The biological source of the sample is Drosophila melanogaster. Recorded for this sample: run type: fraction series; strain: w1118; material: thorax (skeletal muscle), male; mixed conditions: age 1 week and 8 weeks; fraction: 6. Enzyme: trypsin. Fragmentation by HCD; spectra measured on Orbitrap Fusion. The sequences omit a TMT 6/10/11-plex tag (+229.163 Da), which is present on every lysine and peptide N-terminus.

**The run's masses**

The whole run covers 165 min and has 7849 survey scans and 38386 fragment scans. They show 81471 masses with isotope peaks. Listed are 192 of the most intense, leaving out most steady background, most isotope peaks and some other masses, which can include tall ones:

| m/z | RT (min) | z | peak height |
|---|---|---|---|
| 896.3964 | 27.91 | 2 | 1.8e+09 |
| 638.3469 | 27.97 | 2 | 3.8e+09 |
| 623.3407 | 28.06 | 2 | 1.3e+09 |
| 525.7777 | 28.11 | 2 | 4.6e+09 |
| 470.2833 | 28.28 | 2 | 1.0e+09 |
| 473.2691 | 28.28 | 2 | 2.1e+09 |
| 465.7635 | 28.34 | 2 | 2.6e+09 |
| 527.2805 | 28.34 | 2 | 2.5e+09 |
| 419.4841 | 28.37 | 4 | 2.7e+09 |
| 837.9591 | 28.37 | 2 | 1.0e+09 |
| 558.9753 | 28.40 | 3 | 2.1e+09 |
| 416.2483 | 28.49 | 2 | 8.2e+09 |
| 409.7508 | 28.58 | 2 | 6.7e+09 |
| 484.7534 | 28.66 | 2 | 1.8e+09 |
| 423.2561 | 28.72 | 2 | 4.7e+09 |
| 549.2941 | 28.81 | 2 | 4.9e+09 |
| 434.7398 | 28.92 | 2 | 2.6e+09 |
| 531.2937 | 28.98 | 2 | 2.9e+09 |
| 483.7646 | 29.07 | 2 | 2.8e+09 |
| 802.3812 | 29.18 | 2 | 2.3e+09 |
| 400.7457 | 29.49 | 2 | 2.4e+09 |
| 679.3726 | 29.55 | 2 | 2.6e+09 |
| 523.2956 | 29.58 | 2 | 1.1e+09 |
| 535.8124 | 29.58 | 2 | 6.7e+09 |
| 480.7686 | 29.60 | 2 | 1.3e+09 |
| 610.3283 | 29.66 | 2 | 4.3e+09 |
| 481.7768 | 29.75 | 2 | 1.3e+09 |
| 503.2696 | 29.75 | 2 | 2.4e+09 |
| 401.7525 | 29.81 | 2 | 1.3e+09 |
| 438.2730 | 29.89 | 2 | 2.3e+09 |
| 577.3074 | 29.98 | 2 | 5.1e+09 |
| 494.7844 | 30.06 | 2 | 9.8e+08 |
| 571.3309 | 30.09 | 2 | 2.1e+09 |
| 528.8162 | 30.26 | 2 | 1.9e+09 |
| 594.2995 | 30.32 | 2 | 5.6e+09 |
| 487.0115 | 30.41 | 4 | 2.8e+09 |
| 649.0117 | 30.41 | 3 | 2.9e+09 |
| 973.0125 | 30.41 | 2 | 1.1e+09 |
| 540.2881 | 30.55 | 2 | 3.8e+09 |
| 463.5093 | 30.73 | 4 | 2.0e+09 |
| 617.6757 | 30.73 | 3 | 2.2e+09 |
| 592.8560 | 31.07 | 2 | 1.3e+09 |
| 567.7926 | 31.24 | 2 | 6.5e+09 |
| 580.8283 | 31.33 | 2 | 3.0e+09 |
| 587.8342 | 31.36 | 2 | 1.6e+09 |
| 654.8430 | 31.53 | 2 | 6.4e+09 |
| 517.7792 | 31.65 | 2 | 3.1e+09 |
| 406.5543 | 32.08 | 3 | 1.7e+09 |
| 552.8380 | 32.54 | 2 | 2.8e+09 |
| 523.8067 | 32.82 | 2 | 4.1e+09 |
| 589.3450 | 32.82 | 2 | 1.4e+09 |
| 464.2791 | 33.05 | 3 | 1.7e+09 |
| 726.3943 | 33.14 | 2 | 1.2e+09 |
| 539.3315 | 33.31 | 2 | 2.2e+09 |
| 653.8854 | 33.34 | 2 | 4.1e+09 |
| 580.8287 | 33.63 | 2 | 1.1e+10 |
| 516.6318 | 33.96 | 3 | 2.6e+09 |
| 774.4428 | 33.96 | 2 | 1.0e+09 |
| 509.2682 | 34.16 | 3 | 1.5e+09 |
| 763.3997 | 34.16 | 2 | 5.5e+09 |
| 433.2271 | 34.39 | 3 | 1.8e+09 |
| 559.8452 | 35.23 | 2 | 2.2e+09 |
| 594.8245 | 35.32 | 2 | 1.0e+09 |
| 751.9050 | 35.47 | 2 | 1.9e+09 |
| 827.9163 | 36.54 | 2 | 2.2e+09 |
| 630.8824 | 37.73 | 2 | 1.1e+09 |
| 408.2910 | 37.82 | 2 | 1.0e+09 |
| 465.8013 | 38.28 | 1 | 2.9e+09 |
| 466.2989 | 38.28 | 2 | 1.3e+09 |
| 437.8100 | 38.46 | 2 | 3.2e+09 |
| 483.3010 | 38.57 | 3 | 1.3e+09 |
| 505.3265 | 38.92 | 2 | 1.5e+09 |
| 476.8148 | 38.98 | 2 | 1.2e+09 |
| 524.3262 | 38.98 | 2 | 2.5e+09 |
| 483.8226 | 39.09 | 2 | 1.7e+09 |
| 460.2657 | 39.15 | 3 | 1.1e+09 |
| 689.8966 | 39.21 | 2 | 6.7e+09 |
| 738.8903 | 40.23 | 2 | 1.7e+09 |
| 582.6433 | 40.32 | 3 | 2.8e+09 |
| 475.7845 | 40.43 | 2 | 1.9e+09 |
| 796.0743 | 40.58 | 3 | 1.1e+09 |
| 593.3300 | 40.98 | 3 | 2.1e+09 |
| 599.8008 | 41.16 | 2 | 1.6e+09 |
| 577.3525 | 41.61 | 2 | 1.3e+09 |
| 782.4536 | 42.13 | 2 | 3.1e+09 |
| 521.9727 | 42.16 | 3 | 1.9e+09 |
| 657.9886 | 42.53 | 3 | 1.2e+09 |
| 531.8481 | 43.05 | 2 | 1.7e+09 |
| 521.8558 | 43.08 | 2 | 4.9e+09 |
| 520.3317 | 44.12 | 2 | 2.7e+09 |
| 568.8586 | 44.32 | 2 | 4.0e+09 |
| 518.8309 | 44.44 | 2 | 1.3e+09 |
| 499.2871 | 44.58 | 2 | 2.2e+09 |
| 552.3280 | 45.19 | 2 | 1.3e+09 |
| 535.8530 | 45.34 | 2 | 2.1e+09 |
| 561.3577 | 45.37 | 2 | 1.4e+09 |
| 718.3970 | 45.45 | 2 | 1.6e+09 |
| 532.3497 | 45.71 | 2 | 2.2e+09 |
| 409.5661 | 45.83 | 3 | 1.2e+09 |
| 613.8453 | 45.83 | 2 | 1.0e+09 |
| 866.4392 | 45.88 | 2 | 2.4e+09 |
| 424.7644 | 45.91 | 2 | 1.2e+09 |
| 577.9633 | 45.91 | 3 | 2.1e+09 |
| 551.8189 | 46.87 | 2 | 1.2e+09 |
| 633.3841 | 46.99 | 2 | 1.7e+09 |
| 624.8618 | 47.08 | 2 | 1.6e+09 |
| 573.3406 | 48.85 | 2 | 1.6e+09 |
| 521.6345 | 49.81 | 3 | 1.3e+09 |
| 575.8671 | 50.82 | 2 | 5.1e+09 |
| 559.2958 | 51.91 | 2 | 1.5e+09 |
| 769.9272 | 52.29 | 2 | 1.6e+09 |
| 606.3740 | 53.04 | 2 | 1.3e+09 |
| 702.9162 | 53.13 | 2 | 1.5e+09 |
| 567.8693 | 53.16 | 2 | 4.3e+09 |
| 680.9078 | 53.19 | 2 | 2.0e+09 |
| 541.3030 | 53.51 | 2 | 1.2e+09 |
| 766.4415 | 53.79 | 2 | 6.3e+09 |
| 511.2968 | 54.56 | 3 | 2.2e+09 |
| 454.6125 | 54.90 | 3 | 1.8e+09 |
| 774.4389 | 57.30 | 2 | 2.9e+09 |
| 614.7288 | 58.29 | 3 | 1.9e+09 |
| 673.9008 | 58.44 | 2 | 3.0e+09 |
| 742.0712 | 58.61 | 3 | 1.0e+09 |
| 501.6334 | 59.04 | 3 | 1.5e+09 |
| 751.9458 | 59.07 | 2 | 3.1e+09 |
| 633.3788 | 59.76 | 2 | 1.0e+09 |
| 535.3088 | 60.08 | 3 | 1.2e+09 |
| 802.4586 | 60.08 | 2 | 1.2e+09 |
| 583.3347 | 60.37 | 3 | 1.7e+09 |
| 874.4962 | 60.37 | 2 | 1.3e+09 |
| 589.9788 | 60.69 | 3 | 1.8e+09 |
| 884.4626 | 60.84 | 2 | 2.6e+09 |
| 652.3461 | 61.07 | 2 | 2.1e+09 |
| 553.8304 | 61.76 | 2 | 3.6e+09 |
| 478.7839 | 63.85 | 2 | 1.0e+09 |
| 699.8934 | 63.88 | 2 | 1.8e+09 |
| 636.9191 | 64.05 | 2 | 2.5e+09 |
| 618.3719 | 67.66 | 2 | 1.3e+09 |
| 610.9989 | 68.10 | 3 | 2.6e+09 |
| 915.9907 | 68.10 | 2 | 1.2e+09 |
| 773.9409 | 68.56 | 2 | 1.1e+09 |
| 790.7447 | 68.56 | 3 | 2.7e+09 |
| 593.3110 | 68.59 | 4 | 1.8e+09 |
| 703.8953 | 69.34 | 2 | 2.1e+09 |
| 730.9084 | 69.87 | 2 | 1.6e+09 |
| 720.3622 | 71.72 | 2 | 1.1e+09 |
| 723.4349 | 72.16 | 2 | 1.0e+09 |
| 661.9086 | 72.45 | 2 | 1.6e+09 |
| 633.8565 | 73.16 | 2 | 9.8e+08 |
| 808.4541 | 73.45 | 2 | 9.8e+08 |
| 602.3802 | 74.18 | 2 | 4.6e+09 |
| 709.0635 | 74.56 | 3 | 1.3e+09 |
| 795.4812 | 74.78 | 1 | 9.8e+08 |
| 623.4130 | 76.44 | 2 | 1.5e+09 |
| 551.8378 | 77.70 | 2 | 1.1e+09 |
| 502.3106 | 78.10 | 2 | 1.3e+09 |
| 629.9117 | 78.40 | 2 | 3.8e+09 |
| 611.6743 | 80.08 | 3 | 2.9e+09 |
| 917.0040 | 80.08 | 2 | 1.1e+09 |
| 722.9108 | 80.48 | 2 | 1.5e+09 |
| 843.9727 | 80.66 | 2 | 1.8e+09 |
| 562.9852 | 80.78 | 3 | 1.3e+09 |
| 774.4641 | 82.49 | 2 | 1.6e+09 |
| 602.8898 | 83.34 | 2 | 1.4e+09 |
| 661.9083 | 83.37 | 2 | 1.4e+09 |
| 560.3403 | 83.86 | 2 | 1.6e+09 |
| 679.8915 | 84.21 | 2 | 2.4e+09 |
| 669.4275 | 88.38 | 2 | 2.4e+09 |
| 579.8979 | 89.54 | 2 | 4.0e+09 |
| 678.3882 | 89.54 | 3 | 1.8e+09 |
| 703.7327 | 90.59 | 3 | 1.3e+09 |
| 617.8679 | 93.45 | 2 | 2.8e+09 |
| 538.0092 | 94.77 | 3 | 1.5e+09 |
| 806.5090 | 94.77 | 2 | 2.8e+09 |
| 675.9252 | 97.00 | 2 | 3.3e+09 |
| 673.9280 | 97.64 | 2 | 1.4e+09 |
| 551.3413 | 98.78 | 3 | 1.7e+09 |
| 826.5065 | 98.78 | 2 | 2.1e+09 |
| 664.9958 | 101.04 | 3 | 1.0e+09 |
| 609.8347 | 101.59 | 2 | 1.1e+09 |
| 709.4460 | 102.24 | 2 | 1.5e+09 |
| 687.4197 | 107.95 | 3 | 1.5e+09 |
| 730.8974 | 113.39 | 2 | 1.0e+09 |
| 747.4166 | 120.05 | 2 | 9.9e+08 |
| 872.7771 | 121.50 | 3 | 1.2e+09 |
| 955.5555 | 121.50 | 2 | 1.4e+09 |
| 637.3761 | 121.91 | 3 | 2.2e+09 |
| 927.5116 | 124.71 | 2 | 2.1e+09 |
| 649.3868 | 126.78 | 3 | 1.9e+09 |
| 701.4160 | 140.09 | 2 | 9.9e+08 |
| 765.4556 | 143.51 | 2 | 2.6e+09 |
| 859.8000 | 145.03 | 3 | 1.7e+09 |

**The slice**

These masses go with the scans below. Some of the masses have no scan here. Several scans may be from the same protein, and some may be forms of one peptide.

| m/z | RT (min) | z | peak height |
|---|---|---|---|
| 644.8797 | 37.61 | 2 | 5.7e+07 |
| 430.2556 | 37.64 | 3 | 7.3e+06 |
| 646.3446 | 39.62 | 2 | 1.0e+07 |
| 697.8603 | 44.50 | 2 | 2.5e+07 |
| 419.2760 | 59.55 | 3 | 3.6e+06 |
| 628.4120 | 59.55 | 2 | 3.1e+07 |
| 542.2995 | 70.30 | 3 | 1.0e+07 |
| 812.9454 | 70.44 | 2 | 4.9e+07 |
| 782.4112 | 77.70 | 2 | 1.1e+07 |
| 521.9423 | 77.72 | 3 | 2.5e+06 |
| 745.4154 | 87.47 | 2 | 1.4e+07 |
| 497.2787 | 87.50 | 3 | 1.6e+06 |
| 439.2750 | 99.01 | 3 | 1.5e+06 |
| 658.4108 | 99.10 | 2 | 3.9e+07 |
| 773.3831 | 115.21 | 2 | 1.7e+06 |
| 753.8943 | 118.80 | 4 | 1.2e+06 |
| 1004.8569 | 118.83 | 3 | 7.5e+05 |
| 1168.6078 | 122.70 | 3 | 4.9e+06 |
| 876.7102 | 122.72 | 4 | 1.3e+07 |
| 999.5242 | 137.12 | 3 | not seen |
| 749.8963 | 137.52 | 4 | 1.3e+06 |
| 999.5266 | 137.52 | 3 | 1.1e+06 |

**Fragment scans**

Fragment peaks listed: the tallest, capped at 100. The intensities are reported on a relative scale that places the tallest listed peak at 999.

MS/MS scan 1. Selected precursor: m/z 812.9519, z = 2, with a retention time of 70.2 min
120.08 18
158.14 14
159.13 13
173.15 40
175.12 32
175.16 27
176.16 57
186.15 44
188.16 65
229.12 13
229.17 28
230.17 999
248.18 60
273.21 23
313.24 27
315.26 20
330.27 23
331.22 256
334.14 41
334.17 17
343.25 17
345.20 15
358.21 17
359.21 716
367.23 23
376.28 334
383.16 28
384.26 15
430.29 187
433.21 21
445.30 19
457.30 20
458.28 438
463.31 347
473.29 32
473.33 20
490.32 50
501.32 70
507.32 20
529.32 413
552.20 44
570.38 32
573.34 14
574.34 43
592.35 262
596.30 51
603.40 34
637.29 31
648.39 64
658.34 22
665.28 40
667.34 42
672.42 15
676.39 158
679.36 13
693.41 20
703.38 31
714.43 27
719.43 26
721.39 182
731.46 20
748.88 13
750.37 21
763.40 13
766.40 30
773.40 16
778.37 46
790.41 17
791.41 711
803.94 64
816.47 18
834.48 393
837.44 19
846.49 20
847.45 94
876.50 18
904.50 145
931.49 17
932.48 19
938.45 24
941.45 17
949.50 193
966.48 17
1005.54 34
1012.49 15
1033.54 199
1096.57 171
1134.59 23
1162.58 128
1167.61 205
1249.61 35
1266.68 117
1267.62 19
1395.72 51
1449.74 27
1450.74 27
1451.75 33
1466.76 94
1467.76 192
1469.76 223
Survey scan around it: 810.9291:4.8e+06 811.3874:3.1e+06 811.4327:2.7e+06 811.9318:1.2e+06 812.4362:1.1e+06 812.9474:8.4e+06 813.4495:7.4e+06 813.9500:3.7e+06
Match: EVAFDLEESK
Est. probability: 0.90
Other possibilities: n/a
From: AMP deaminase (AMPdeam, X2JEY5)
Peak annotations: 120.08 = immonium F; 229.12 = int(DL); 230.17 = cleaved tag; 331.22 = a1+; 334.14 = int(AFD); 359.21 = b1+; 376.28 = y1+; 430.29 = a2+; 433.21 = int(VAFD); 445.30 = y2-H2O+; 458.28 = b2+; 463.31 = y2+; 501.32 = a3+; 529.32 = b3+; 574.34 = y3-H2O+; 592.35 = y3+; 648.39 = a4+; 676.39 = b4+; 703.38 = y4-H2O+; 721.39 = y4+; 773.40 = b5-H2O+; 791.41 = b5+; 803.94 = precursor-H2O++; 816.47 = y5-H2O+; 834.48 = y5+; 876.50 = a6+; 904.50 = b6+; 931.49 = y6-H2O+; 932.48 = y6-NH3+; 949.50 = y6+; 1005.54 = a7+; 1033.54 = b7+; 1096.57 = y7+; 1134.59 = a8+; 1162.58 = b8+; 1167.61 = y8+; 1249.61 = b9+; 1266.68 = y9+

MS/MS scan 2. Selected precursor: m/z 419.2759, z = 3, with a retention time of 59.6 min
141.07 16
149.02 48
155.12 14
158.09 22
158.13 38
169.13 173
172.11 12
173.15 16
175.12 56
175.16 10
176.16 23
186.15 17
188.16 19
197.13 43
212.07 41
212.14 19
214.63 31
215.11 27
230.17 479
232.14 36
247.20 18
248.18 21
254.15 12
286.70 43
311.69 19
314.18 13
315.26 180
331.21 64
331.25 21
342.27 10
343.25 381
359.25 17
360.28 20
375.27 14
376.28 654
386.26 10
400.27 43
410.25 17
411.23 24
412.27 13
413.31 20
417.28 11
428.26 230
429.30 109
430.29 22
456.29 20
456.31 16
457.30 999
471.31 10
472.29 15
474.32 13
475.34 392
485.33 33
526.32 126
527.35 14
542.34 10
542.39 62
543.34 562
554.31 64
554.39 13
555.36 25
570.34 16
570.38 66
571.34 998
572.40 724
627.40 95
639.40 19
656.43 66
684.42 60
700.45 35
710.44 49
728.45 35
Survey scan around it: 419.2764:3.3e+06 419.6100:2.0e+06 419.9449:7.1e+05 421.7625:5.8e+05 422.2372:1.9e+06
Match: INNLPVK
Est. probability: 0.95
Other possibilities: n/a
From: AMP deaminase (AMPdeam, X2JEY5)
Peak annotations: 169.13 = int(PV-CO); 197.13 = int(PV); 230.17 = cleaved tag; 286.70 = y3++; 315.26 = a1+; 343.25 = b1+; 359.25 = y1-NH3+; 376.28 = y1+; 429.30 = a2+; 457.30 = b2+; 475.34 = y2+; 543.34 = a3+; 554.31 = b3-NH3+; 554.39 = y3-H2O+; 571.34 = b3+; 572.40 = y3+; 656.43 = a4+; 684.42 = b4+

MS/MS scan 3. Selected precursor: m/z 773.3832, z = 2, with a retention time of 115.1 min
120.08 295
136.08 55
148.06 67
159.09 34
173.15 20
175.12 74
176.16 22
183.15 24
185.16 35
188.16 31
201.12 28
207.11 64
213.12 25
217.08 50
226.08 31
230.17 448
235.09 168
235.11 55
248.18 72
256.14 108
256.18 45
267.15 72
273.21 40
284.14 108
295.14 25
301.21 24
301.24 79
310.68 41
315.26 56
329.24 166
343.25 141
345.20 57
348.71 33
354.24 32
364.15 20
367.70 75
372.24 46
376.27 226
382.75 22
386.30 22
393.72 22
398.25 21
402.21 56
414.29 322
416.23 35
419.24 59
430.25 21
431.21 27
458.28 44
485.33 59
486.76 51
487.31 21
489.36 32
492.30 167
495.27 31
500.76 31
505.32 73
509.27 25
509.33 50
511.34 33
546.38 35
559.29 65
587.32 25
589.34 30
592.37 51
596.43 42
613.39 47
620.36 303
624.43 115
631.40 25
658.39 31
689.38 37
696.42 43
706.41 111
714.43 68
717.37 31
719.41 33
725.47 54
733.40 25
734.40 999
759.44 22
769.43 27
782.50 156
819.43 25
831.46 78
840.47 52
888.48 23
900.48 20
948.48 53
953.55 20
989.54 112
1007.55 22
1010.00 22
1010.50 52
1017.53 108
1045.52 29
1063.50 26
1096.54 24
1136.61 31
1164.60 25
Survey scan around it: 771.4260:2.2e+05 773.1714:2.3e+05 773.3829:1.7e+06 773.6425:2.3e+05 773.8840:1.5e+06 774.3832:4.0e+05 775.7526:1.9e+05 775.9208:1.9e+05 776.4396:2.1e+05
Match: VYQNPWFFSE
Est. probability: 0.99
Other possibilities: n/a
From: Galectin (galectin, Q9VPI6)
Peak annotations: 120.08 = immonium F; 136.08 = immonium Y; 148.06 = y1+; 159.09 = immonium W; 217.08 = y2-H2O+; 230.17 = cleaved tag; 235.09 = y2+; 301.24 = a1+; 329.24 = b1+; 364.15 = y3-H2O+; 431.21 = int(PWF); 492.30 = b2+; 592.37 = a3+; 620.36 = b3+; 706.41 = a4+; 717.37 = b4-NH3+; 734.40 = b4+; 831.46 = b5+; 989.54 = a6+; 1017.53 = b6+; 1136.61 = a7+; 1164.60 = b7+

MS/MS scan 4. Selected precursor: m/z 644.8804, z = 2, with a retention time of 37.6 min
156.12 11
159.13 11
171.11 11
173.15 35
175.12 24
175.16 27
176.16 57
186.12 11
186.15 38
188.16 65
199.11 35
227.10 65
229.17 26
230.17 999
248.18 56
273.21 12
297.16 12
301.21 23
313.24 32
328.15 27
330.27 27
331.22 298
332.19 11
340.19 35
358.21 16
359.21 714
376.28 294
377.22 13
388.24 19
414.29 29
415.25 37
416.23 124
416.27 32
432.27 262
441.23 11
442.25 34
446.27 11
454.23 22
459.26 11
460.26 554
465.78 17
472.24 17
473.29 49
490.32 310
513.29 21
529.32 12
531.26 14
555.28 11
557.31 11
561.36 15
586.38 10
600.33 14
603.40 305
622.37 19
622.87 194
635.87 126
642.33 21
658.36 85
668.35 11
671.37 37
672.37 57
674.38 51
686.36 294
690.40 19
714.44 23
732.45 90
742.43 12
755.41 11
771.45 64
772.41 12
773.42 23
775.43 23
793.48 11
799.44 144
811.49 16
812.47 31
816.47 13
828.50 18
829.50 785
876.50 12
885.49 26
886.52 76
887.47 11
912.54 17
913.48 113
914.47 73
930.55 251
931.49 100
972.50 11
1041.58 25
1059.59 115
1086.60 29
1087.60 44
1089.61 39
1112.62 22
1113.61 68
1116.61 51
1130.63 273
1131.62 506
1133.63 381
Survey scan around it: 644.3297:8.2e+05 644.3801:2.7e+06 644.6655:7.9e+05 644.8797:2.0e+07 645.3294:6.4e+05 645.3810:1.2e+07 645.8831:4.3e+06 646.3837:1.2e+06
Match: ETPELNK
Est. probability: 0.99
Other possibilities: n/a
From: Cullin-associated NEDD8-dissociated protein 1 (Cand1, Q9VKY2)
Peak annotations: 171.11 = int(TP-CO); 199.11 = int(TP); 227.10 = int(PE); 230.17 = cleaved tag; 328.15 = int(TPE); 331.22 = a1+; 340.19 = int(PEL); 359.21 = b1+; 376.28 = y1+; 415.25 = y5++; 432.27 = a2+; 441.23 = int(TPEL); 442.25 = b2-H2O+; 454.23 = int(PELN); 460.26 = b2+; 465.78 = y6++; 473.29 = y2-NH3+; 490.32 = y2+; 529.32 = a3+; 557.31 = b3+; 586.38 = y3-NH3+; 603.40 = y3+; 635.87 = precursor-H2O++; 658.36 = a4+; 668.35 = b4-H2O+; 686.36 = b4+; 714.44 = y4-H2O+; 732.45 = y4+; 771.45 = a5+; 799.44 = b5+; 811.49 = y5-H2O+; 812.47 = y5-NH3+; 829.50 = y5+; 885.49 = a6+; 912.54 = y6-H2O+; 913.48 = b6+; 930.55 = y6+

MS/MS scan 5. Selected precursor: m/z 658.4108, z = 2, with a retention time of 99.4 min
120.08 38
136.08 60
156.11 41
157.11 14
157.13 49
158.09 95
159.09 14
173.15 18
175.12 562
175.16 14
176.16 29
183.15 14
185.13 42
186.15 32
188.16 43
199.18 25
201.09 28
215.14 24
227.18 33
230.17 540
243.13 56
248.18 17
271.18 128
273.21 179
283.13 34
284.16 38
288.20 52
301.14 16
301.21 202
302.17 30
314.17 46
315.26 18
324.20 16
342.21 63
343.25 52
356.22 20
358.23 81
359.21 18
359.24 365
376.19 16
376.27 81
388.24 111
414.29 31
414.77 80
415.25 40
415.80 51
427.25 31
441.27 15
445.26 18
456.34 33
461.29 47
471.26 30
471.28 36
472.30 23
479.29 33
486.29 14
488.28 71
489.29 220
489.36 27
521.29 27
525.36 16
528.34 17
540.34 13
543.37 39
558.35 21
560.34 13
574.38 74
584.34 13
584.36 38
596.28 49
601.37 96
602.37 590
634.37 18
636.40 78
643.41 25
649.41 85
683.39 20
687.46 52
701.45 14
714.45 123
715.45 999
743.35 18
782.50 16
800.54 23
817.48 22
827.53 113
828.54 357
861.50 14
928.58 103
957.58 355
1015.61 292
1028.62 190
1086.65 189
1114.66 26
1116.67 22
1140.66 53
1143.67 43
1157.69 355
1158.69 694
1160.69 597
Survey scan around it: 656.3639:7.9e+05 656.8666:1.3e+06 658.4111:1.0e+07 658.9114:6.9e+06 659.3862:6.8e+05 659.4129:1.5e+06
Match: ASTLLIEALR
Est. probability: 0.99
Other possibilities: n/a
From: AMP deaminase (AMPdeam, X2JEY5)
Peak annotations: 157.11 = y1-H2O+; 157.13 = int(AL-CO); 158.09 = y1-NH3+; 175.12 = y1+; 185.13 = int(AL); 199.18 = int(LL-CO); 201.09 = int(EA); 215.14 = int(TL); 227.18 = int(LL); 230.17 = cleaved tag; 243.13 = int(IE); 271.18 = y2-NH3+; 273.21 = a1+; 284.16 = int(STL-H2O); 288.20 = y2+; 301.21 = b1+; 302.17 = int(STL); 314.17 = int(IEA); 342.21 = y3-NH3+; 356.22 = int(LIE); 359.24 = y3+; 388.24 = b2+; 415.25 = int(STLL); 427.25 = int(LIEA); 461.29 = a3+; 471.26 = y4-NH3+; 471.28 = b3-H2O+; 488.28 = y4+; 489.29 = b3+; 574.38 = a4+; 584.34 = y5-NH3+; 584.36 = b4-H2O+; 601.37 = y5+; 602.37 = b4+; 649.41 = precursor-H2O++; 687.46 = a5+; 714.45 = y6+; 715.45 = b5+; 800.54 = a6+; 827.53 = y7+; 828.54 = b6+; 928.58 = y8+; 957.58 = b7+; 1015.61 = y9+; 1028.62 = b8+

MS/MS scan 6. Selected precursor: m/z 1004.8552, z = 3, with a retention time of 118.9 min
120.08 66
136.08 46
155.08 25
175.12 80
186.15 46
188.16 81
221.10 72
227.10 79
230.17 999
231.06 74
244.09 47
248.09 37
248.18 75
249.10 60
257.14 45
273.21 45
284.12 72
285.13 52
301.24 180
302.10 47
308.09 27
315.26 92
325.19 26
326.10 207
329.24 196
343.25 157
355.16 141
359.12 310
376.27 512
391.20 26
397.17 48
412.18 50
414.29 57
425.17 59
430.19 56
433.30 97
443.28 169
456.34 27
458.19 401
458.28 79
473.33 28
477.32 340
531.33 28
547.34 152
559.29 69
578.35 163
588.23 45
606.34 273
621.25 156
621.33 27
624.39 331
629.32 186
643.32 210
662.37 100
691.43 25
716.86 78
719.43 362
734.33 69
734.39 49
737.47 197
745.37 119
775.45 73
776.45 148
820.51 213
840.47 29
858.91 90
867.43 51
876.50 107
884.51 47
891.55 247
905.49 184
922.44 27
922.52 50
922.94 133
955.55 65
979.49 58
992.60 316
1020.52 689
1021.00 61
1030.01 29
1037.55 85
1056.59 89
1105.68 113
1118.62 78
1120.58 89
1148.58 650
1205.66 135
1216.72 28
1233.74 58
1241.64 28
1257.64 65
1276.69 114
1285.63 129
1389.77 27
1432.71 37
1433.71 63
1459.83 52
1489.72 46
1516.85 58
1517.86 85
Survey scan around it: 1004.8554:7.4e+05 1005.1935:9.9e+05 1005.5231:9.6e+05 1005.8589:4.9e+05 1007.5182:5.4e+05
Match: VNYLGEDQHFGPEQLTAM(+15.99)LFTK
Est. probability: 0.99
Other possibilities: n/a
From: Hsc70Cb, isoform G (Hsp110, M9MSL3)
Peak annotations: 120.08 = immonium F; 136.08 = immonium Y; 155.08 = int(GP); 227.10 = int(PE); 230.17 = cleaved tag; 244.09 = int(DQ); 257.14 = int(HF-CO); 284.12 = int(GPE); 285.13 = int(HF); 301.24 = a1+; 302.10 = int(GED); 329.24 = b1+; 355.16 = int(PEQ); 376.27 = y1+; 391.20 = int(NYL); 412.18 = int(GPEQ); 443.28 = b2+; 477.32 = y2+; 578.35 = a3+; 606.34 = b3+; 624.39 = y3+; 643.32 = b9++; 691.43 = a4+; 716.86 = b10++; 719.43 = b4+; 737.47 = y4+; 745.37 = b11++; 776.45 = b5+; 820.51 = y5-CH4SO+; 884.51 = y5+; 891.55 = y6-CH4SO+; 905.49 = b6+; 922.44 = b14++; 955.55 = y6+; 992.60 = y7-CH4SO+; 1020.52 = b7+; 1021.00 = b16-NH3++; 1056.59 = y7+; 1105.68 = y8-CH4SO+; 1120.58 = a8+; 1148.58 = b8+; 1233.74 = y9-CH4SO+; 1257.64 = a9+; 1285.63 = b9+; 1432.71 = b10+; 1433.71 = b10+ iso1; 1459.83 = y11-CH4SO+; 1489.72 = b11+; 1516.85 = y12-CH4SO+; 1517.86 = y12-CH4SO+ iso1

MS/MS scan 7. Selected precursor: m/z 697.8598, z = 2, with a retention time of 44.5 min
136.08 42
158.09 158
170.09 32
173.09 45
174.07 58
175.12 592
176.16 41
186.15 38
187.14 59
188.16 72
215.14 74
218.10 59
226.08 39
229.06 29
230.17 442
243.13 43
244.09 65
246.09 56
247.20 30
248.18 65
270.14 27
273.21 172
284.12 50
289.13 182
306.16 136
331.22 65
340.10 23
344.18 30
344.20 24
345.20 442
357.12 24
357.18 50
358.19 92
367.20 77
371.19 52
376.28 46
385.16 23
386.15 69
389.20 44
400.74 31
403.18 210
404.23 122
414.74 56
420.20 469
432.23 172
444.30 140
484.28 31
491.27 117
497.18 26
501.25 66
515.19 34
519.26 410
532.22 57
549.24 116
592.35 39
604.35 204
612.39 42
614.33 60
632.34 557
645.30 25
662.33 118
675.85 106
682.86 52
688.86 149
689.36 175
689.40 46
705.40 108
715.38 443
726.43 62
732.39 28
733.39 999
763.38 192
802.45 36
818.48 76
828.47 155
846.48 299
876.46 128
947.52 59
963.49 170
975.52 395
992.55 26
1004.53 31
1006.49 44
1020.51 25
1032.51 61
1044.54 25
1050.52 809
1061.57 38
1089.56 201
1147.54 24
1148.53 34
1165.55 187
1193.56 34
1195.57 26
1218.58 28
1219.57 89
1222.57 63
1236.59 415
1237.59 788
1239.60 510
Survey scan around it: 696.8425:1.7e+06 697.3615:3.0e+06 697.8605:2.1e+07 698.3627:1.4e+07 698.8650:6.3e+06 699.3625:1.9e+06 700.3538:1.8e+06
Match: DSSLTIENMR
Est. probability: 0.99
Other possibilities: n/a
From: Probable cytochrome P450 12e1, mitochondrial (Cyp12e1, Q9VGZ0)
Peak annotations: 158.09 = y1-NH3+; 175.12 = y1+; 187.14 = int(LT-CO); 215.14 = int(LT); 218.10 = int(NM-CO); 226.08 = int(EN-H2O); 230.17 = cleaved tag; 243.13 = int(IE); 244.09 = int(EN); 246.09 = int(NM); 289.13 = y2-NH3+; 306.16 = y2+; 344.18 = int(TIE); 345.20 = b1+; 357.18 = int(IEN); 389.20 = int(SSLT); 403.18 = y3-NH3+; 404.23 = a2+; 420.20 = y3+; 432.23 = b2+; 491.27 = a3+; 501.25 = b3-H2O+; 519.26 = b3+; 532.22 = y4-NH3+; 549.24 = y4+; 604.35 = a4+; 614.33 = b4-H2O+; 632.34 = b4+; 645.30 = y5-NH3+; 662.33 = y5+; 688.86 = precursor-H2O++; 689.36 = precursor-H2O++ iso1; 705.40 = a5+; 715.38 = b5-H2O+; 733.39 = b5+; 763.38 = y6+; 818.48 = a6+; 828.47 = b6-H2O+; 846.48 = b6+; 876.46 = y7+; 947.52 = a7+; 963.49 = y8+; 975.52 = b7+; 1032.51 = y9-H2O+; 1050.52 = y9+; 1061.57 = a8+; 1089.56 = b8+

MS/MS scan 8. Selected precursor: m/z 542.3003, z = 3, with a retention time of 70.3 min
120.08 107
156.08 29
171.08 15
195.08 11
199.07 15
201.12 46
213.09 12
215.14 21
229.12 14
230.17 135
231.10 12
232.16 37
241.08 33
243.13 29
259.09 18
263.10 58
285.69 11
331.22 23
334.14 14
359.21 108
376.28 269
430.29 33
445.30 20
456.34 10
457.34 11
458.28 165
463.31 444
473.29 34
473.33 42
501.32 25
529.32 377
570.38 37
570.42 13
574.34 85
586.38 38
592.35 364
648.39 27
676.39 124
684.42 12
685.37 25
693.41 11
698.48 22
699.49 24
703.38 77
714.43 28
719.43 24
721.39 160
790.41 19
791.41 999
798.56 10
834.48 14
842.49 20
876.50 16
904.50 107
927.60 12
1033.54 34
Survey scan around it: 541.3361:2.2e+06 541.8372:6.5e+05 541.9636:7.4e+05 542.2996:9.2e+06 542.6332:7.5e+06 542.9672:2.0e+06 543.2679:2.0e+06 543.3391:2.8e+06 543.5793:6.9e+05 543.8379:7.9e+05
The same neutral mass as scan 1, in a different charge state and at about the same time. Shared peaks include that scan's b5+, b6+, b7+, y1+, y2+, y3+, y4+ and y5+.
Match: EVAFDLEESK
Est. probability: 0.99
Other possibilities: n/a
From: AMP deaminase (AMPdeam, X2JEY5)
Peak annotations: 120.08 = immonium F; 201.12 = int(DL-CO); 215.14 = int(LE-CO); 229.12 = int(DL); 230.17 = cleaved tag; 231.10 = int(EE-CO); 232.16 = y2++; 241.08 = int(EE-H2O); 243.13 = int(LE); 259.09 = int(EE); 263.10 = int(FD); 331.22 = a1+; 334.14 = int(AFD); 359.21 = b1+; 376.28 = y1+; 430.29 = a2+; 445.30 = y2-H2O+; 458.28 = b2+; 463.31 = y2+; 501.32 = a3+; 529.32 = b3+; 574.34 = y3-H2O+; 592.35 = y3+; 648.39 = a4+; 676.39 = b4+; 703.38 = y4-H2O+; 721.39 = y4+; 791.41 = b5+; 834.48 = y5+; 876.50 = a6+; 904.50 = b6+; 1033.54 = b7+

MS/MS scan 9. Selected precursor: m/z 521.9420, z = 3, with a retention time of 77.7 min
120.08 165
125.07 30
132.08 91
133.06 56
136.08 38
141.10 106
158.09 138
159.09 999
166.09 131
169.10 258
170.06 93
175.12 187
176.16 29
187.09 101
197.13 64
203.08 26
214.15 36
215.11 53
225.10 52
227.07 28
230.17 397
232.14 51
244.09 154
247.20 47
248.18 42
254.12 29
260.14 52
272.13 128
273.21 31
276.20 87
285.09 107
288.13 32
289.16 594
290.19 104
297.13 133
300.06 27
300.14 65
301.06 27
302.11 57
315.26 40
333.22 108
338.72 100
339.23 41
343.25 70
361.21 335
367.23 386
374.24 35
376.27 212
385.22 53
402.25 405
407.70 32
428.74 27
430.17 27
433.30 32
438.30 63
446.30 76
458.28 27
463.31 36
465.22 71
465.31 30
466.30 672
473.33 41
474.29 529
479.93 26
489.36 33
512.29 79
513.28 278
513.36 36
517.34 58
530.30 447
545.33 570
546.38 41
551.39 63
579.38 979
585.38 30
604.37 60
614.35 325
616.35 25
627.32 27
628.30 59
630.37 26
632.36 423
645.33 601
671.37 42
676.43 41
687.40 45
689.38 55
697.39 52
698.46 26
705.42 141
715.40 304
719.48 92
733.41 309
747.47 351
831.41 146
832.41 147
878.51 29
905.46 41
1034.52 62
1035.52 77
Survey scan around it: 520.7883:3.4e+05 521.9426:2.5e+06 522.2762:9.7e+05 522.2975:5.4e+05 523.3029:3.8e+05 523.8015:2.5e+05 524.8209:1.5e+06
Match: MLASTWDQIGGR
Est. probability: 0.99
Other possibilities: n/a
From: Hsc70Cb, isoform G (Hsp110, M9MSL3)
Peak annotations: 158.09 = y1-NH3+; 159.09 = immonium W; 175.12 = y1+; 215.11 = y2-NH3+; 230.17 = cleaved tag; 232.14 = y2+; 244.09 = int(DQ); 260.14 = int(TW-CO); 272.13 = y3-NH3+; 288.13 = int(TW); 289.16 = y3+; 302.11 = int(WD); 333.22 = a1+; 361.21 = b1+; 385.22 = y4-NH3+; 402.25 = y4+; 407.70 = y7-NH3++; 430.17 = int(WDQ); 446.30 = a2+; 474.29 = b2+; 513.28 = y5-NH3+; 517.34 = a3+; 530.30 = y5+; 545.33 = b3+; 604.37 = a4+; 614.35 = b4-H2O+; 627.32 = y6-H2O+; 628.30 = y6-NH3+; 632.36 = b4+; 645.33 = y6+; 705.42 = a5+; 715.40 = b5-H2O+; 733.41 = b5+; 831.41 = y7+; 832.41 = y7+ iso1; 1034.52 = b7+; 1035.52 = b7+ iso1

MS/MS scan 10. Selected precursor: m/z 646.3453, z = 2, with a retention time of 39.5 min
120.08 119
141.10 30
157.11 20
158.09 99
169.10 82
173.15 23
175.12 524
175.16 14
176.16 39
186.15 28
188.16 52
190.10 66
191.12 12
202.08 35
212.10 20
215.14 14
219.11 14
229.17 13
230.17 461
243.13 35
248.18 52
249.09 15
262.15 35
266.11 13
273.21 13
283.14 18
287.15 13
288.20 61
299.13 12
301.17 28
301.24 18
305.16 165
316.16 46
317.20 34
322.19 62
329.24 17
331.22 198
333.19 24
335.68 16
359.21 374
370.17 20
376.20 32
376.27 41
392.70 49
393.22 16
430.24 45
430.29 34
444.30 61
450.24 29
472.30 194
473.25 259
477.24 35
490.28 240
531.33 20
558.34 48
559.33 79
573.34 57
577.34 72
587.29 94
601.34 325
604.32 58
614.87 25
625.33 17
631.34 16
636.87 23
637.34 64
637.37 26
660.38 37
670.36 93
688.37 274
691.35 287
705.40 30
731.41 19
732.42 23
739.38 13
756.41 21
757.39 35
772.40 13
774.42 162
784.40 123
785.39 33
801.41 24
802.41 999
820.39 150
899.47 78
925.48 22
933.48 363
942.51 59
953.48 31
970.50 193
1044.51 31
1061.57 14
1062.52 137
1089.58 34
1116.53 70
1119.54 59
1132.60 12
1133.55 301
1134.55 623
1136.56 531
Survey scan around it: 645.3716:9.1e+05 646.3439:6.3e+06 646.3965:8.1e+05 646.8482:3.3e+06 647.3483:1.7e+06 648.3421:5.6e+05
Match: ELESNPAFR
Est. probability: 0.99
Other possibilities: n/a
From: Probable maleylacetoacetate isomerase 2 (GstZ2, Q9VHD2)
Peak annotations: 120.08 = immonium F; 141.10 = int(PA-CO); 157.11 = y1-H2O+; 158.09 = y1-NH3+; 169.10 = int(PA); 175.12 = y1+; 191.12 = int(AF-CO); 202.08 = int(SN); 212.10 = int(NP); 215.14 = int(LE-CO); 219.11 = int(AF); 230.17 = cleaved tag; 243.13 = int(LE); 283.14 = int(NPA); 299.13 = int(SNP); 305.16 = y2-NH3+; 316.16 = int(PAF); 322.19 = y2+; 331.22 = a1+; 359.21 = b1+; 370.17 = int(SNPA); 376.20 = y3-NH3+; 393.22 = y3+; 444.30 = a2+; 472.30 = b2+; 473.25 = y4-NH3+; 490.28 = y4+; 573.34 = a3+; 587.29 = y5-NH3+; 601.34 = b3+; 604.32 = y5+; 637.34 = precursor-H2O++; 660.38 = a4+; 670.36 = b4-H2O+; 688.37 = b4+; 691.35 = y6+; 774.42 = a5+; 784.40 = b5-H2O+; 785.39 = b5-NH3+; 802.41 = b5+; 820.39 = y7+; 899.47 = b6+; 933.48 = y8+; 942.51 = a7+; 953.48 = b7-NH3+; 970.50 = b7+

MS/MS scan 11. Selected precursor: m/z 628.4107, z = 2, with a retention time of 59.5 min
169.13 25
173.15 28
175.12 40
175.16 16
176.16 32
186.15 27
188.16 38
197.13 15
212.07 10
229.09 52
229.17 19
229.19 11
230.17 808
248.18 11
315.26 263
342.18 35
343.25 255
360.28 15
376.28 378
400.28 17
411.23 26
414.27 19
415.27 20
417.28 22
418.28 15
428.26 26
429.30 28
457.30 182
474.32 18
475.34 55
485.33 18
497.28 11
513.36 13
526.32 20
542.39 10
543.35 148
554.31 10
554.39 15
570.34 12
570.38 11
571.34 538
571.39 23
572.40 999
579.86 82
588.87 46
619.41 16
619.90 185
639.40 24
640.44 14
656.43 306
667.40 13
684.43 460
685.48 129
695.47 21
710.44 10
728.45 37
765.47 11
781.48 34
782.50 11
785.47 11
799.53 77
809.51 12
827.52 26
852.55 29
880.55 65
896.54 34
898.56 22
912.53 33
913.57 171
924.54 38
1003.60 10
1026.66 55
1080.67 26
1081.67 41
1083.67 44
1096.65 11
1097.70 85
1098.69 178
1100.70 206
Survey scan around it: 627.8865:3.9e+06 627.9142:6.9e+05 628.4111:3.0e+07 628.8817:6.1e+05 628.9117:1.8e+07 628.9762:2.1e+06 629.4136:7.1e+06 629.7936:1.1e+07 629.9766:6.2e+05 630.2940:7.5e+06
Same neutral mass as scan 2, at another charge and at about the same time. Recurring here: scan 2's b1+, b2+, b3+, b4+, y1+, y2+ and y3+.
Match: INNLPVK
Est. probability: 0.99
Other possibilities: n/a
From: AMP deaminase (AMPdeam, X2JEY5)
Peak annotations: 169.13 = int(PV-CO); 197.13 = int(PV); 229.09 = int(NN); 230.17 = cleaved tag; 315.26 = a1+; 342.18 = int(NNL); 343.25 = b1+; 376.28 = y1+; 429.30 = a2+; 457.30 = b2+; 475.34 = y2+; 543.35 = a3+; 554.31 = b3-NH3+; 554.39 = y3-H2O+; 571.34 = b3+; 572.40 = y3+; 619.41 = precursor-H2O++; 619.90 = precursor-NH3++; 656.43 = a4+; 667.40 = b4-NH3+; 684.43 = b4+; 685.48 = y4+; 781.48 = b5+; 782.50 = y5-NH3+; 799.53 = y5+; 852.55 = a6+; 880.55 = b6+; 896.54 = y6-NH3+; 913.57 = y6+

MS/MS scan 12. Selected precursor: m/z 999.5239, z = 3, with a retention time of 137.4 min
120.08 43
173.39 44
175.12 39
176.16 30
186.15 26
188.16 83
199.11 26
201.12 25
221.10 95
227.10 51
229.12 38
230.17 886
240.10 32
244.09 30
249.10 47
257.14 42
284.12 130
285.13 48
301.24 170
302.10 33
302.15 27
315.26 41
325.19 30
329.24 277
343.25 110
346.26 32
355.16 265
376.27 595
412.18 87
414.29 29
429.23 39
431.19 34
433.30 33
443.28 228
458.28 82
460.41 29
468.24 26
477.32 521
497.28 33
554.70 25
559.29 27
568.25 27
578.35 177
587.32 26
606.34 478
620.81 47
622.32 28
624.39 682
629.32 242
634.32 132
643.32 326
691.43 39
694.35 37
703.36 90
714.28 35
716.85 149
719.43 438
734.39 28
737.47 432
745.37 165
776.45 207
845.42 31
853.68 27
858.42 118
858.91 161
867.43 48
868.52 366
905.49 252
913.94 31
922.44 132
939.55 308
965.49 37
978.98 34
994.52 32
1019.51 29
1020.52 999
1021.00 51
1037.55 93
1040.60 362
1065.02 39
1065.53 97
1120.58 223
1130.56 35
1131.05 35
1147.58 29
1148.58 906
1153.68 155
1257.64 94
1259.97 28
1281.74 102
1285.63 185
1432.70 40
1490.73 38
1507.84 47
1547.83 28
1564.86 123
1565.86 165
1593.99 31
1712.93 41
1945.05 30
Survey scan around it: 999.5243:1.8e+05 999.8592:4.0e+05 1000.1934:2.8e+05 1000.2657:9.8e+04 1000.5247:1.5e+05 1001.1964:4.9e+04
Against scan 6, the neutral mass is about 15.99 Da lighter. Shared peaks include that scan's b10+, b10++, b11++, b14++, y1+, y2+, y3+ and y4+. Shifted by that mass: that scan's y5+ to 868.52, y6+ to 939.55, y7+ to 1040.60.
Match: VNYLGEDQHFGPEQLTAMLFTK
Est. probability: 0.99
Other possibilities: n/a
From: Hsc70Cb, isoform G (Hsp110, M9MSL3)
Peak annotations: 120.08 = immonium F; 199.11 = int(PE-CO); 227.10 = int(PE); 230.17 = cleaved tag; 244.09 = int(DQ); 257.14 = int(HF-CO); 284.12 = int(GPE); 285.13 = int(HF); 301.24 = a1+; 302.10 = int(GED); 302.15 = int(FGP); 329.24 = b1+; 355.16 = int(PEQ); 376.27 = y1+; 412.18 = int(GPEQ); 431.19 = int(FGPE); 443.28 = b2+; 468.24 = int(PEQL); 477.32 = y2+; 578.35 = a3+; 606.34 = b3+; 624.39 = y3+; 634.32 = b9-H2O++; 643.32 = b9++; 691.43 = a4+; 716.85 = b10++; 719.43 = b4+; 737.47 = y4+; 745.37 = b11++; 776.45 = b5+; 858.42 = b13++; 858.91 = b13++ iso1; 868.52 = y5+; 905.49 = b6+; 913.94 = b14-NH3++; 922.44 = b14++; 939.55 = y6+; 978.98 = b15++; 1020.52 = b7+; 1021.00 = b16-NH3++; 1040.60 = y7+; 1065.02 = b17++; 1065.53 = b17++ iso1; 1120.58 = a8+; 1148.58 = b8+; 1153.68 = y8+; 1257.64 = a9+; 1281.74 = y9+; 1285.63 = b9+; 1432.70 = b10+; 1507.84 = y11+; 1547.83 = y12-NH3+; 1564.86 = y12+; 1565.86 = y12+ iso1

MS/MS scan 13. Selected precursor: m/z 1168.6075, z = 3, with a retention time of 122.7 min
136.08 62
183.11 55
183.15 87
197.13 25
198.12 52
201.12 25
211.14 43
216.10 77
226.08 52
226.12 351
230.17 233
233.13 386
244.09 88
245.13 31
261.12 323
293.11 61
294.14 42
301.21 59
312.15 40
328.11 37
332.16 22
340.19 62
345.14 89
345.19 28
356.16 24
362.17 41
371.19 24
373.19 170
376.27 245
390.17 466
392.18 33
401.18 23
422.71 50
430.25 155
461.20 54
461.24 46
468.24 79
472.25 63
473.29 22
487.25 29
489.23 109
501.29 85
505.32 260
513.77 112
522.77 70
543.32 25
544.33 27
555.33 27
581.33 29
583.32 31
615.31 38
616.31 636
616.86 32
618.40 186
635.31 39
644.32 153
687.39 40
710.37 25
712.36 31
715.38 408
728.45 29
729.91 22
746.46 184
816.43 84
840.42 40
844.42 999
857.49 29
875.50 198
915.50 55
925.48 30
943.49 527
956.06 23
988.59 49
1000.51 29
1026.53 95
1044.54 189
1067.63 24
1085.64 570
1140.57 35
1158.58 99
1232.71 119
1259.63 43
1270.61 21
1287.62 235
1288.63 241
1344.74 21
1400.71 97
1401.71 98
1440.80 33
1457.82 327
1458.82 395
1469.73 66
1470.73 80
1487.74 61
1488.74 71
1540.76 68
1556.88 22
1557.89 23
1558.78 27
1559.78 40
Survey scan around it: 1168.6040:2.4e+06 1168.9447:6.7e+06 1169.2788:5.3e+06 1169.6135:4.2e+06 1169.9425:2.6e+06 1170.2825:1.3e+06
Match: AEADVEVTNEISAPYEVPQFPIEQIEK
Est. probability: 0.99
Other possibilities: n/a
From: AMP deaminase (AMPdeam, X2JEY5)
Peak annotations: 136.08 = immonium Y; 183.11 = int(VT-H2O); 183.15 = int(PI-CO); 197.13 = int(VP); 198.12 = int(PQ-CO); 201.12 = int(VT); 211.14 = int(PI); 216.10 = int(TN); 226.08 = int(NE-H2O); 226.12 = int(PQ); 230.17 = cleaved tag; 233.13 = int(PY-CO); 244.09 = int(NE); 245.13 = int(FP); 261.12 = int(PY); 293.11 = int(YE); 301.21 = b1+; 332.16 = int(APY); 340.19 = int(PIE); 345.14 = int(TNE); 371.19 = int(IEQ); 373.19 = int(PQF); 376.27 = y1+; 390.17 = int(PYE); 392.18 = int(YEV); 430.25 = b2+; 461.20 = int(APYE); 468.24 = int(PIEQ); 473.29 = a3+; 487.25 = int(FPIE); 489.23 = int(PYEV); 501.29 = b3+; 505.32 = y2+; 543.32 = y7++; 581.33 = int(PIEQI); 583.32 = int(PQFPI); 616.31 = b4+; 616.86 = y8++; 618.40 = y3+; 687.39 = a5+; 710.37 = int(PIEQIE); 712.36 = int(PQFPIE); 715.38 = b5+; 728.45 = y4-H2O+; 746.46 = y4+; 816.43 = a6+; 844.42 = b6+; 857.49 = y5-H2O+; 875.50 = y5+; 915.50 = a7+; 925.48 = b7-H2O+; 943.49 = b7+; 988.59 = y6+; 1026.53 = b8-H2O+; 1044.54 = b8+; 1067.63 = y7-H2O+; 1085.64 = y7+; 1140.57 = b9-H2O+; 1158.58 = b9+; 1232.71 = y8+; 1259.63 = a10+; 1287.62 = b10+; 1288.63 = b10+ iso1; 1400.71 = b11+; 1401.71 = b11+ iso1; 1457.82 = y10+; 1458.82 = y10+ iso1; 1469.73 = b12-H2O+; 1470.73 = b12-H2O+ iso1; 1487.74 = b12+; 1488.74 = b12+ iso1; 1540.76 = b13-H2O+; 1556.88 = y11+; 1557.89 = y11+ iso1; 1558.78 = b13+; 1559.78 = b13+ iso1

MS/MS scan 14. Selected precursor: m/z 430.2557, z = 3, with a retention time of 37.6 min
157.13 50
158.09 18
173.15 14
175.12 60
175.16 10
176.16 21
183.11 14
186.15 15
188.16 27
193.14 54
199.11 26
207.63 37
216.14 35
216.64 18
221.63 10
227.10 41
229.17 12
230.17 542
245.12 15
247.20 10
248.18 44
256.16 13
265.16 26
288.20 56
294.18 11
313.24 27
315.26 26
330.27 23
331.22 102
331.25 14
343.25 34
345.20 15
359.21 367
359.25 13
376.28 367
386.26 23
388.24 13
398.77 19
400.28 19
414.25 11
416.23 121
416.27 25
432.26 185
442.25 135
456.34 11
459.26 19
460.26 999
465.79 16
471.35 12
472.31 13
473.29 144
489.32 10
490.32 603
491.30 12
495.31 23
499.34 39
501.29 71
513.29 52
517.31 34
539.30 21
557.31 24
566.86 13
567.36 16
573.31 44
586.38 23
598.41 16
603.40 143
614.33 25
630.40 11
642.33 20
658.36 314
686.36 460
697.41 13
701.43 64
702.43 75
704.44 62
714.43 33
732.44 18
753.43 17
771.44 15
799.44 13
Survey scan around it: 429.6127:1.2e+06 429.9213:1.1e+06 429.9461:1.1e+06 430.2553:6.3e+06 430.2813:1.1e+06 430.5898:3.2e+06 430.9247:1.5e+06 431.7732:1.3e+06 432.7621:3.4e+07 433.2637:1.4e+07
Same neutral mass as scan 4, at another charge and at about the same time. Shared peaks include scan 4's b2+, b3+, b4+, b5+, y1+, y2+, y3+ and y4+.
Match: ETPELNK
Est. probability: 0.99
Other possibilities: n/a
From: Cullin-associated NEDD8-dissociated protein 1 (Cand1, Q9VKY2)
Peak annotations: 199.11 = int(TP); 227.10 = int(PE); 230.17 = cleaved tag; 331.22 = a1+; 359.21 = b1+; 359.25 = y1-NH3+; 376.28 = y1+; 432.26 = a2+; 442.25 = b2-H2O+; 460.26 = b2+; 472.31 = y2-H2O+; 473.29 = y2-NH3+; 490.32 = y2+; 539.30 = b3-H2O+; 557.31 = b3+; 586.38 = y3-NH3+; 603.40 = y3+; 658.36 = a4+; 686.36 = b4+; 714.43 = y4-H2O+; 732.44 = y4+; 771.44 = a5+; 799.44 = b5+

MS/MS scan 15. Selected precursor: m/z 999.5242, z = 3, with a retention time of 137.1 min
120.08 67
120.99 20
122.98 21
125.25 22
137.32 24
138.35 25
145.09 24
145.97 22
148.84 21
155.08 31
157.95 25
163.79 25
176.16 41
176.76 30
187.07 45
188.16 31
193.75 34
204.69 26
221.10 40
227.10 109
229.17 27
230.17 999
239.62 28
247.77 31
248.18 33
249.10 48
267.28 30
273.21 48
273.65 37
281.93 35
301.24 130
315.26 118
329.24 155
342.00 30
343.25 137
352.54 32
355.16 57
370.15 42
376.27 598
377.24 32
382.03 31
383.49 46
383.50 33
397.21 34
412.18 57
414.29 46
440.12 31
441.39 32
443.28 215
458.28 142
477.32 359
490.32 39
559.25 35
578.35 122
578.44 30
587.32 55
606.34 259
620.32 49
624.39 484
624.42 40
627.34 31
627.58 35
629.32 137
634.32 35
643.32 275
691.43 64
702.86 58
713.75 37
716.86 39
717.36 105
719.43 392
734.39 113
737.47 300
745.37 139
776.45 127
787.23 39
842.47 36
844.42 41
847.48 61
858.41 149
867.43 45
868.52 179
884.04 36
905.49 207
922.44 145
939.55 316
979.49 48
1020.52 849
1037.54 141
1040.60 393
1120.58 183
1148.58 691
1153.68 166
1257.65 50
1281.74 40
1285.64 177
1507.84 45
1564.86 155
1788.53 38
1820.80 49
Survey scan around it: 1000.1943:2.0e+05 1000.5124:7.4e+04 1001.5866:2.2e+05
The same precursor as scan 12 and at about the same time. Recurring here: that scan's y4+, y5+, y6+, y7+, y8+, y9+, y11+ and y12+.
Match: VNYLGEDQHFGPEQLTAMLFTK
Est. probability: 0.99
Other possibilities: n/a
From: Hsc70Cb, isoform G (Hsp110, M9MSL3)
Peak annotations: 120.08 = immonium F; 155.08 = int(GP); 187.07 = int(GE); 227.10 = int(PE); 230.17 = cleaved tag; 301.24 = a1+; 329.24 = b1+; 355.16 = int(PEQ); 376.27 = y1+; 412.18 = int(GPEQ); 443.28 = b2+; 477.32 = y2+; 578.35 = a3+; 606.34 = b3+; 624.39 = y3+; 634.32 = b9-H2O++; 643.32 = b9++; 691.43 = a4+; 716.86 = b10++; 719.43 = b4+; 737.47 = y4+; 745.37 = b11++; 776.45 = b5+; 858.41 = b13++; 868.52 = y5+; 905.49 = b6+; 922.44 = b14++; 939.55 = y6+; 1020.52 = b7+; 1040.60 = y7+; 1120.58 = a8+; 1148.58 = b8+; 1153.68 = y8+; 1257.65 = a9+; 1281.74 = y9+; 1285.64 = b9+; 1507.84 = y11+; 1564.86 = y12+

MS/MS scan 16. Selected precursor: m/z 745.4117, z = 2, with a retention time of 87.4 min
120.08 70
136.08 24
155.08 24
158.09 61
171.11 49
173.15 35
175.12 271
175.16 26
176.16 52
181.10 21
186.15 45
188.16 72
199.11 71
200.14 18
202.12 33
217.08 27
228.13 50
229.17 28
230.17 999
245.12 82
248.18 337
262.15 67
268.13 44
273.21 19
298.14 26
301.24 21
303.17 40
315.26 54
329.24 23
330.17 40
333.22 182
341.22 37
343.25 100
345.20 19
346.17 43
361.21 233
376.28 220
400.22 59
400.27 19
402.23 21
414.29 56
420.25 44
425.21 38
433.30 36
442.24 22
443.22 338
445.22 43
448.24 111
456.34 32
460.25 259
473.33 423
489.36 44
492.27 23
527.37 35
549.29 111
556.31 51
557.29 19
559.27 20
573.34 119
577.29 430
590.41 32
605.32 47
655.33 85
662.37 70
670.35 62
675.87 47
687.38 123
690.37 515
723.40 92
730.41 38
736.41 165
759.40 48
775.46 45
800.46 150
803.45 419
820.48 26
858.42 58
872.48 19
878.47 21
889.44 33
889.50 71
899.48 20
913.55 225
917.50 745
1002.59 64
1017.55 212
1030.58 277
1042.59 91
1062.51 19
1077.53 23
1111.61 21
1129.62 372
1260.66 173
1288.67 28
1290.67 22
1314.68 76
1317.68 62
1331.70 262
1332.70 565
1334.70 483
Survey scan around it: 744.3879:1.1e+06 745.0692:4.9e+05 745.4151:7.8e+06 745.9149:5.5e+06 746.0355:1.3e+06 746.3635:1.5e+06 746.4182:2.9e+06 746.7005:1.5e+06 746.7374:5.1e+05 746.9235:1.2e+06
Match: MSELLNLPTSR
Est. probability: 0.90
Other possibilities: n/a
From: GH11341p (Rpn5, Q9V3Z4)
Peak annotations: 158.09 = y1-NH3+; 171.11 = int(PT-CO); 175.12 = y1+; 181.10 = int(PT-H2O); 199.11 = int(PT); 200.14 = int(LN-CO); 217.08 = int(SE); 228.13 = int(LN); 230.17 = cleaved tag; 245.12 = y2-NH3+; 262.15 = y2+; 330.17 = int(SEL); 333.22 = a1+; 341.22 = int(LLN); 346.17 = y3-NH3+; 361.21 = b1+; 420.25 = a2+; 442.24 = y4-H2O+; 443.22 = y4-NH3+; 448.24 = b2+; 460.25 = y4+; 549.29 = a3+; 556.31 = y5-NH3+; 559.27 = b3-H2O+; 573.34 = y5+; 577.29 = b3+; 662.37 = a4+; 670.35 = y6-NH3+; 687.38 = y6+; 690.37 = b4+; 736.41 = precursor-H2O++; 775.46 = a5+; 800.46 = y7+; 803.45 = b5+; 889.50 = a6+; 899.48 = b6-H2O+; 913.55 = y8+; 917.50 = b6+; 1002.59 = a7+; 1030.58 = b7+; 1042.59 = y9+; 1111.61 = y10-H2O+; 1129.62 = y10+

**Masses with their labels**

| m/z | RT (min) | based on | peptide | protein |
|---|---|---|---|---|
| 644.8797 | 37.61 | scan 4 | ETPELNK | Cand1 |
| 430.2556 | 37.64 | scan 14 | ETPELNK | Cand1 |
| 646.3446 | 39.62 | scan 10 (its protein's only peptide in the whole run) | ELESNPAFR | GstZ2 (rests on one peptide) |
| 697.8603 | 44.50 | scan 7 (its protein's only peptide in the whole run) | DSSLTIENMR | Cyp12e1 (rests on one peptide) |
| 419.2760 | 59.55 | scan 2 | INNLPVK | AMPdeam |
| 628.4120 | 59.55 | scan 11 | INNLPVK | AMPdeam |
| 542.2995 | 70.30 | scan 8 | EVAFDLEESK | AMPdeam |
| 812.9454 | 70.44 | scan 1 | EVAFDLEESK | AMPdeam |
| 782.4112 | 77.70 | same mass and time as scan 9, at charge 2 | MLASTWDQIGGR | Hsp110 |
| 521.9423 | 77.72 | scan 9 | MLASTWDQIGGR | Hsp110 |
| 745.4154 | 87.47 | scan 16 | MSELLNLPTSR | Rpn5 |
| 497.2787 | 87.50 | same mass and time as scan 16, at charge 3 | MSELLNLPTSR | Rpn5 |
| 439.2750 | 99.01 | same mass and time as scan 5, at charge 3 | ASTLLIEALR | AMPdeam |
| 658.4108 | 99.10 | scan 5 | ASTLLIEALR | AMPdeam |
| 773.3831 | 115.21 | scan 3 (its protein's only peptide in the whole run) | VYQNPWFFSE | galectin (rests on one peptide) |
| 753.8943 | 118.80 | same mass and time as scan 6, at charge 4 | VNYLGEDQHFGPEQLTAM(+15.99)LFTK | Hsp110 |
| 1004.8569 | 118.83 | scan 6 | VNYLGEDQHFGPEQLTAM(+15.99)LFTK | Hsp110 |
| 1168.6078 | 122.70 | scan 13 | AEADVEVTNEISAPYEVPQFPIEQIEK | AMPdeam |
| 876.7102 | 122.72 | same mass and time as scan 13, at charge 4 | AEADVEVTNEISAPYEVPQFPIEQIEK | AMPdeam |
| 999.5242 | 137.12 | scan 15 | VNYLGEDQHFGPEQLTAMLFTK | Hsp110 |
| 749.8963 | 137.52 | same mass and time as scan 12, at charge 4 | VNYLGEDQHFGPEQLTAMLFTK | Hsp110 |
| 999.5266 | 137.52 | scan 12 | VNYLGEDQHFGPEQLTAMLFTK | Hsp110 |

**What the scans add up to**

- Scans 1, 2, 5, 8, 11 and 13: 4 peptides of AMP deaminase (AMPdeam, X2JEY5). These scans cover residues 80-106, 180-189, 219-225 and 453-462 of its 798 residues.
- Scans 6, 9, 12 and 15: 2 peptides of Hsc70Cb, isoform G (Hsp110, M9MSL3). These scans cover residues 103-124 and 220-231 of its 836 residues.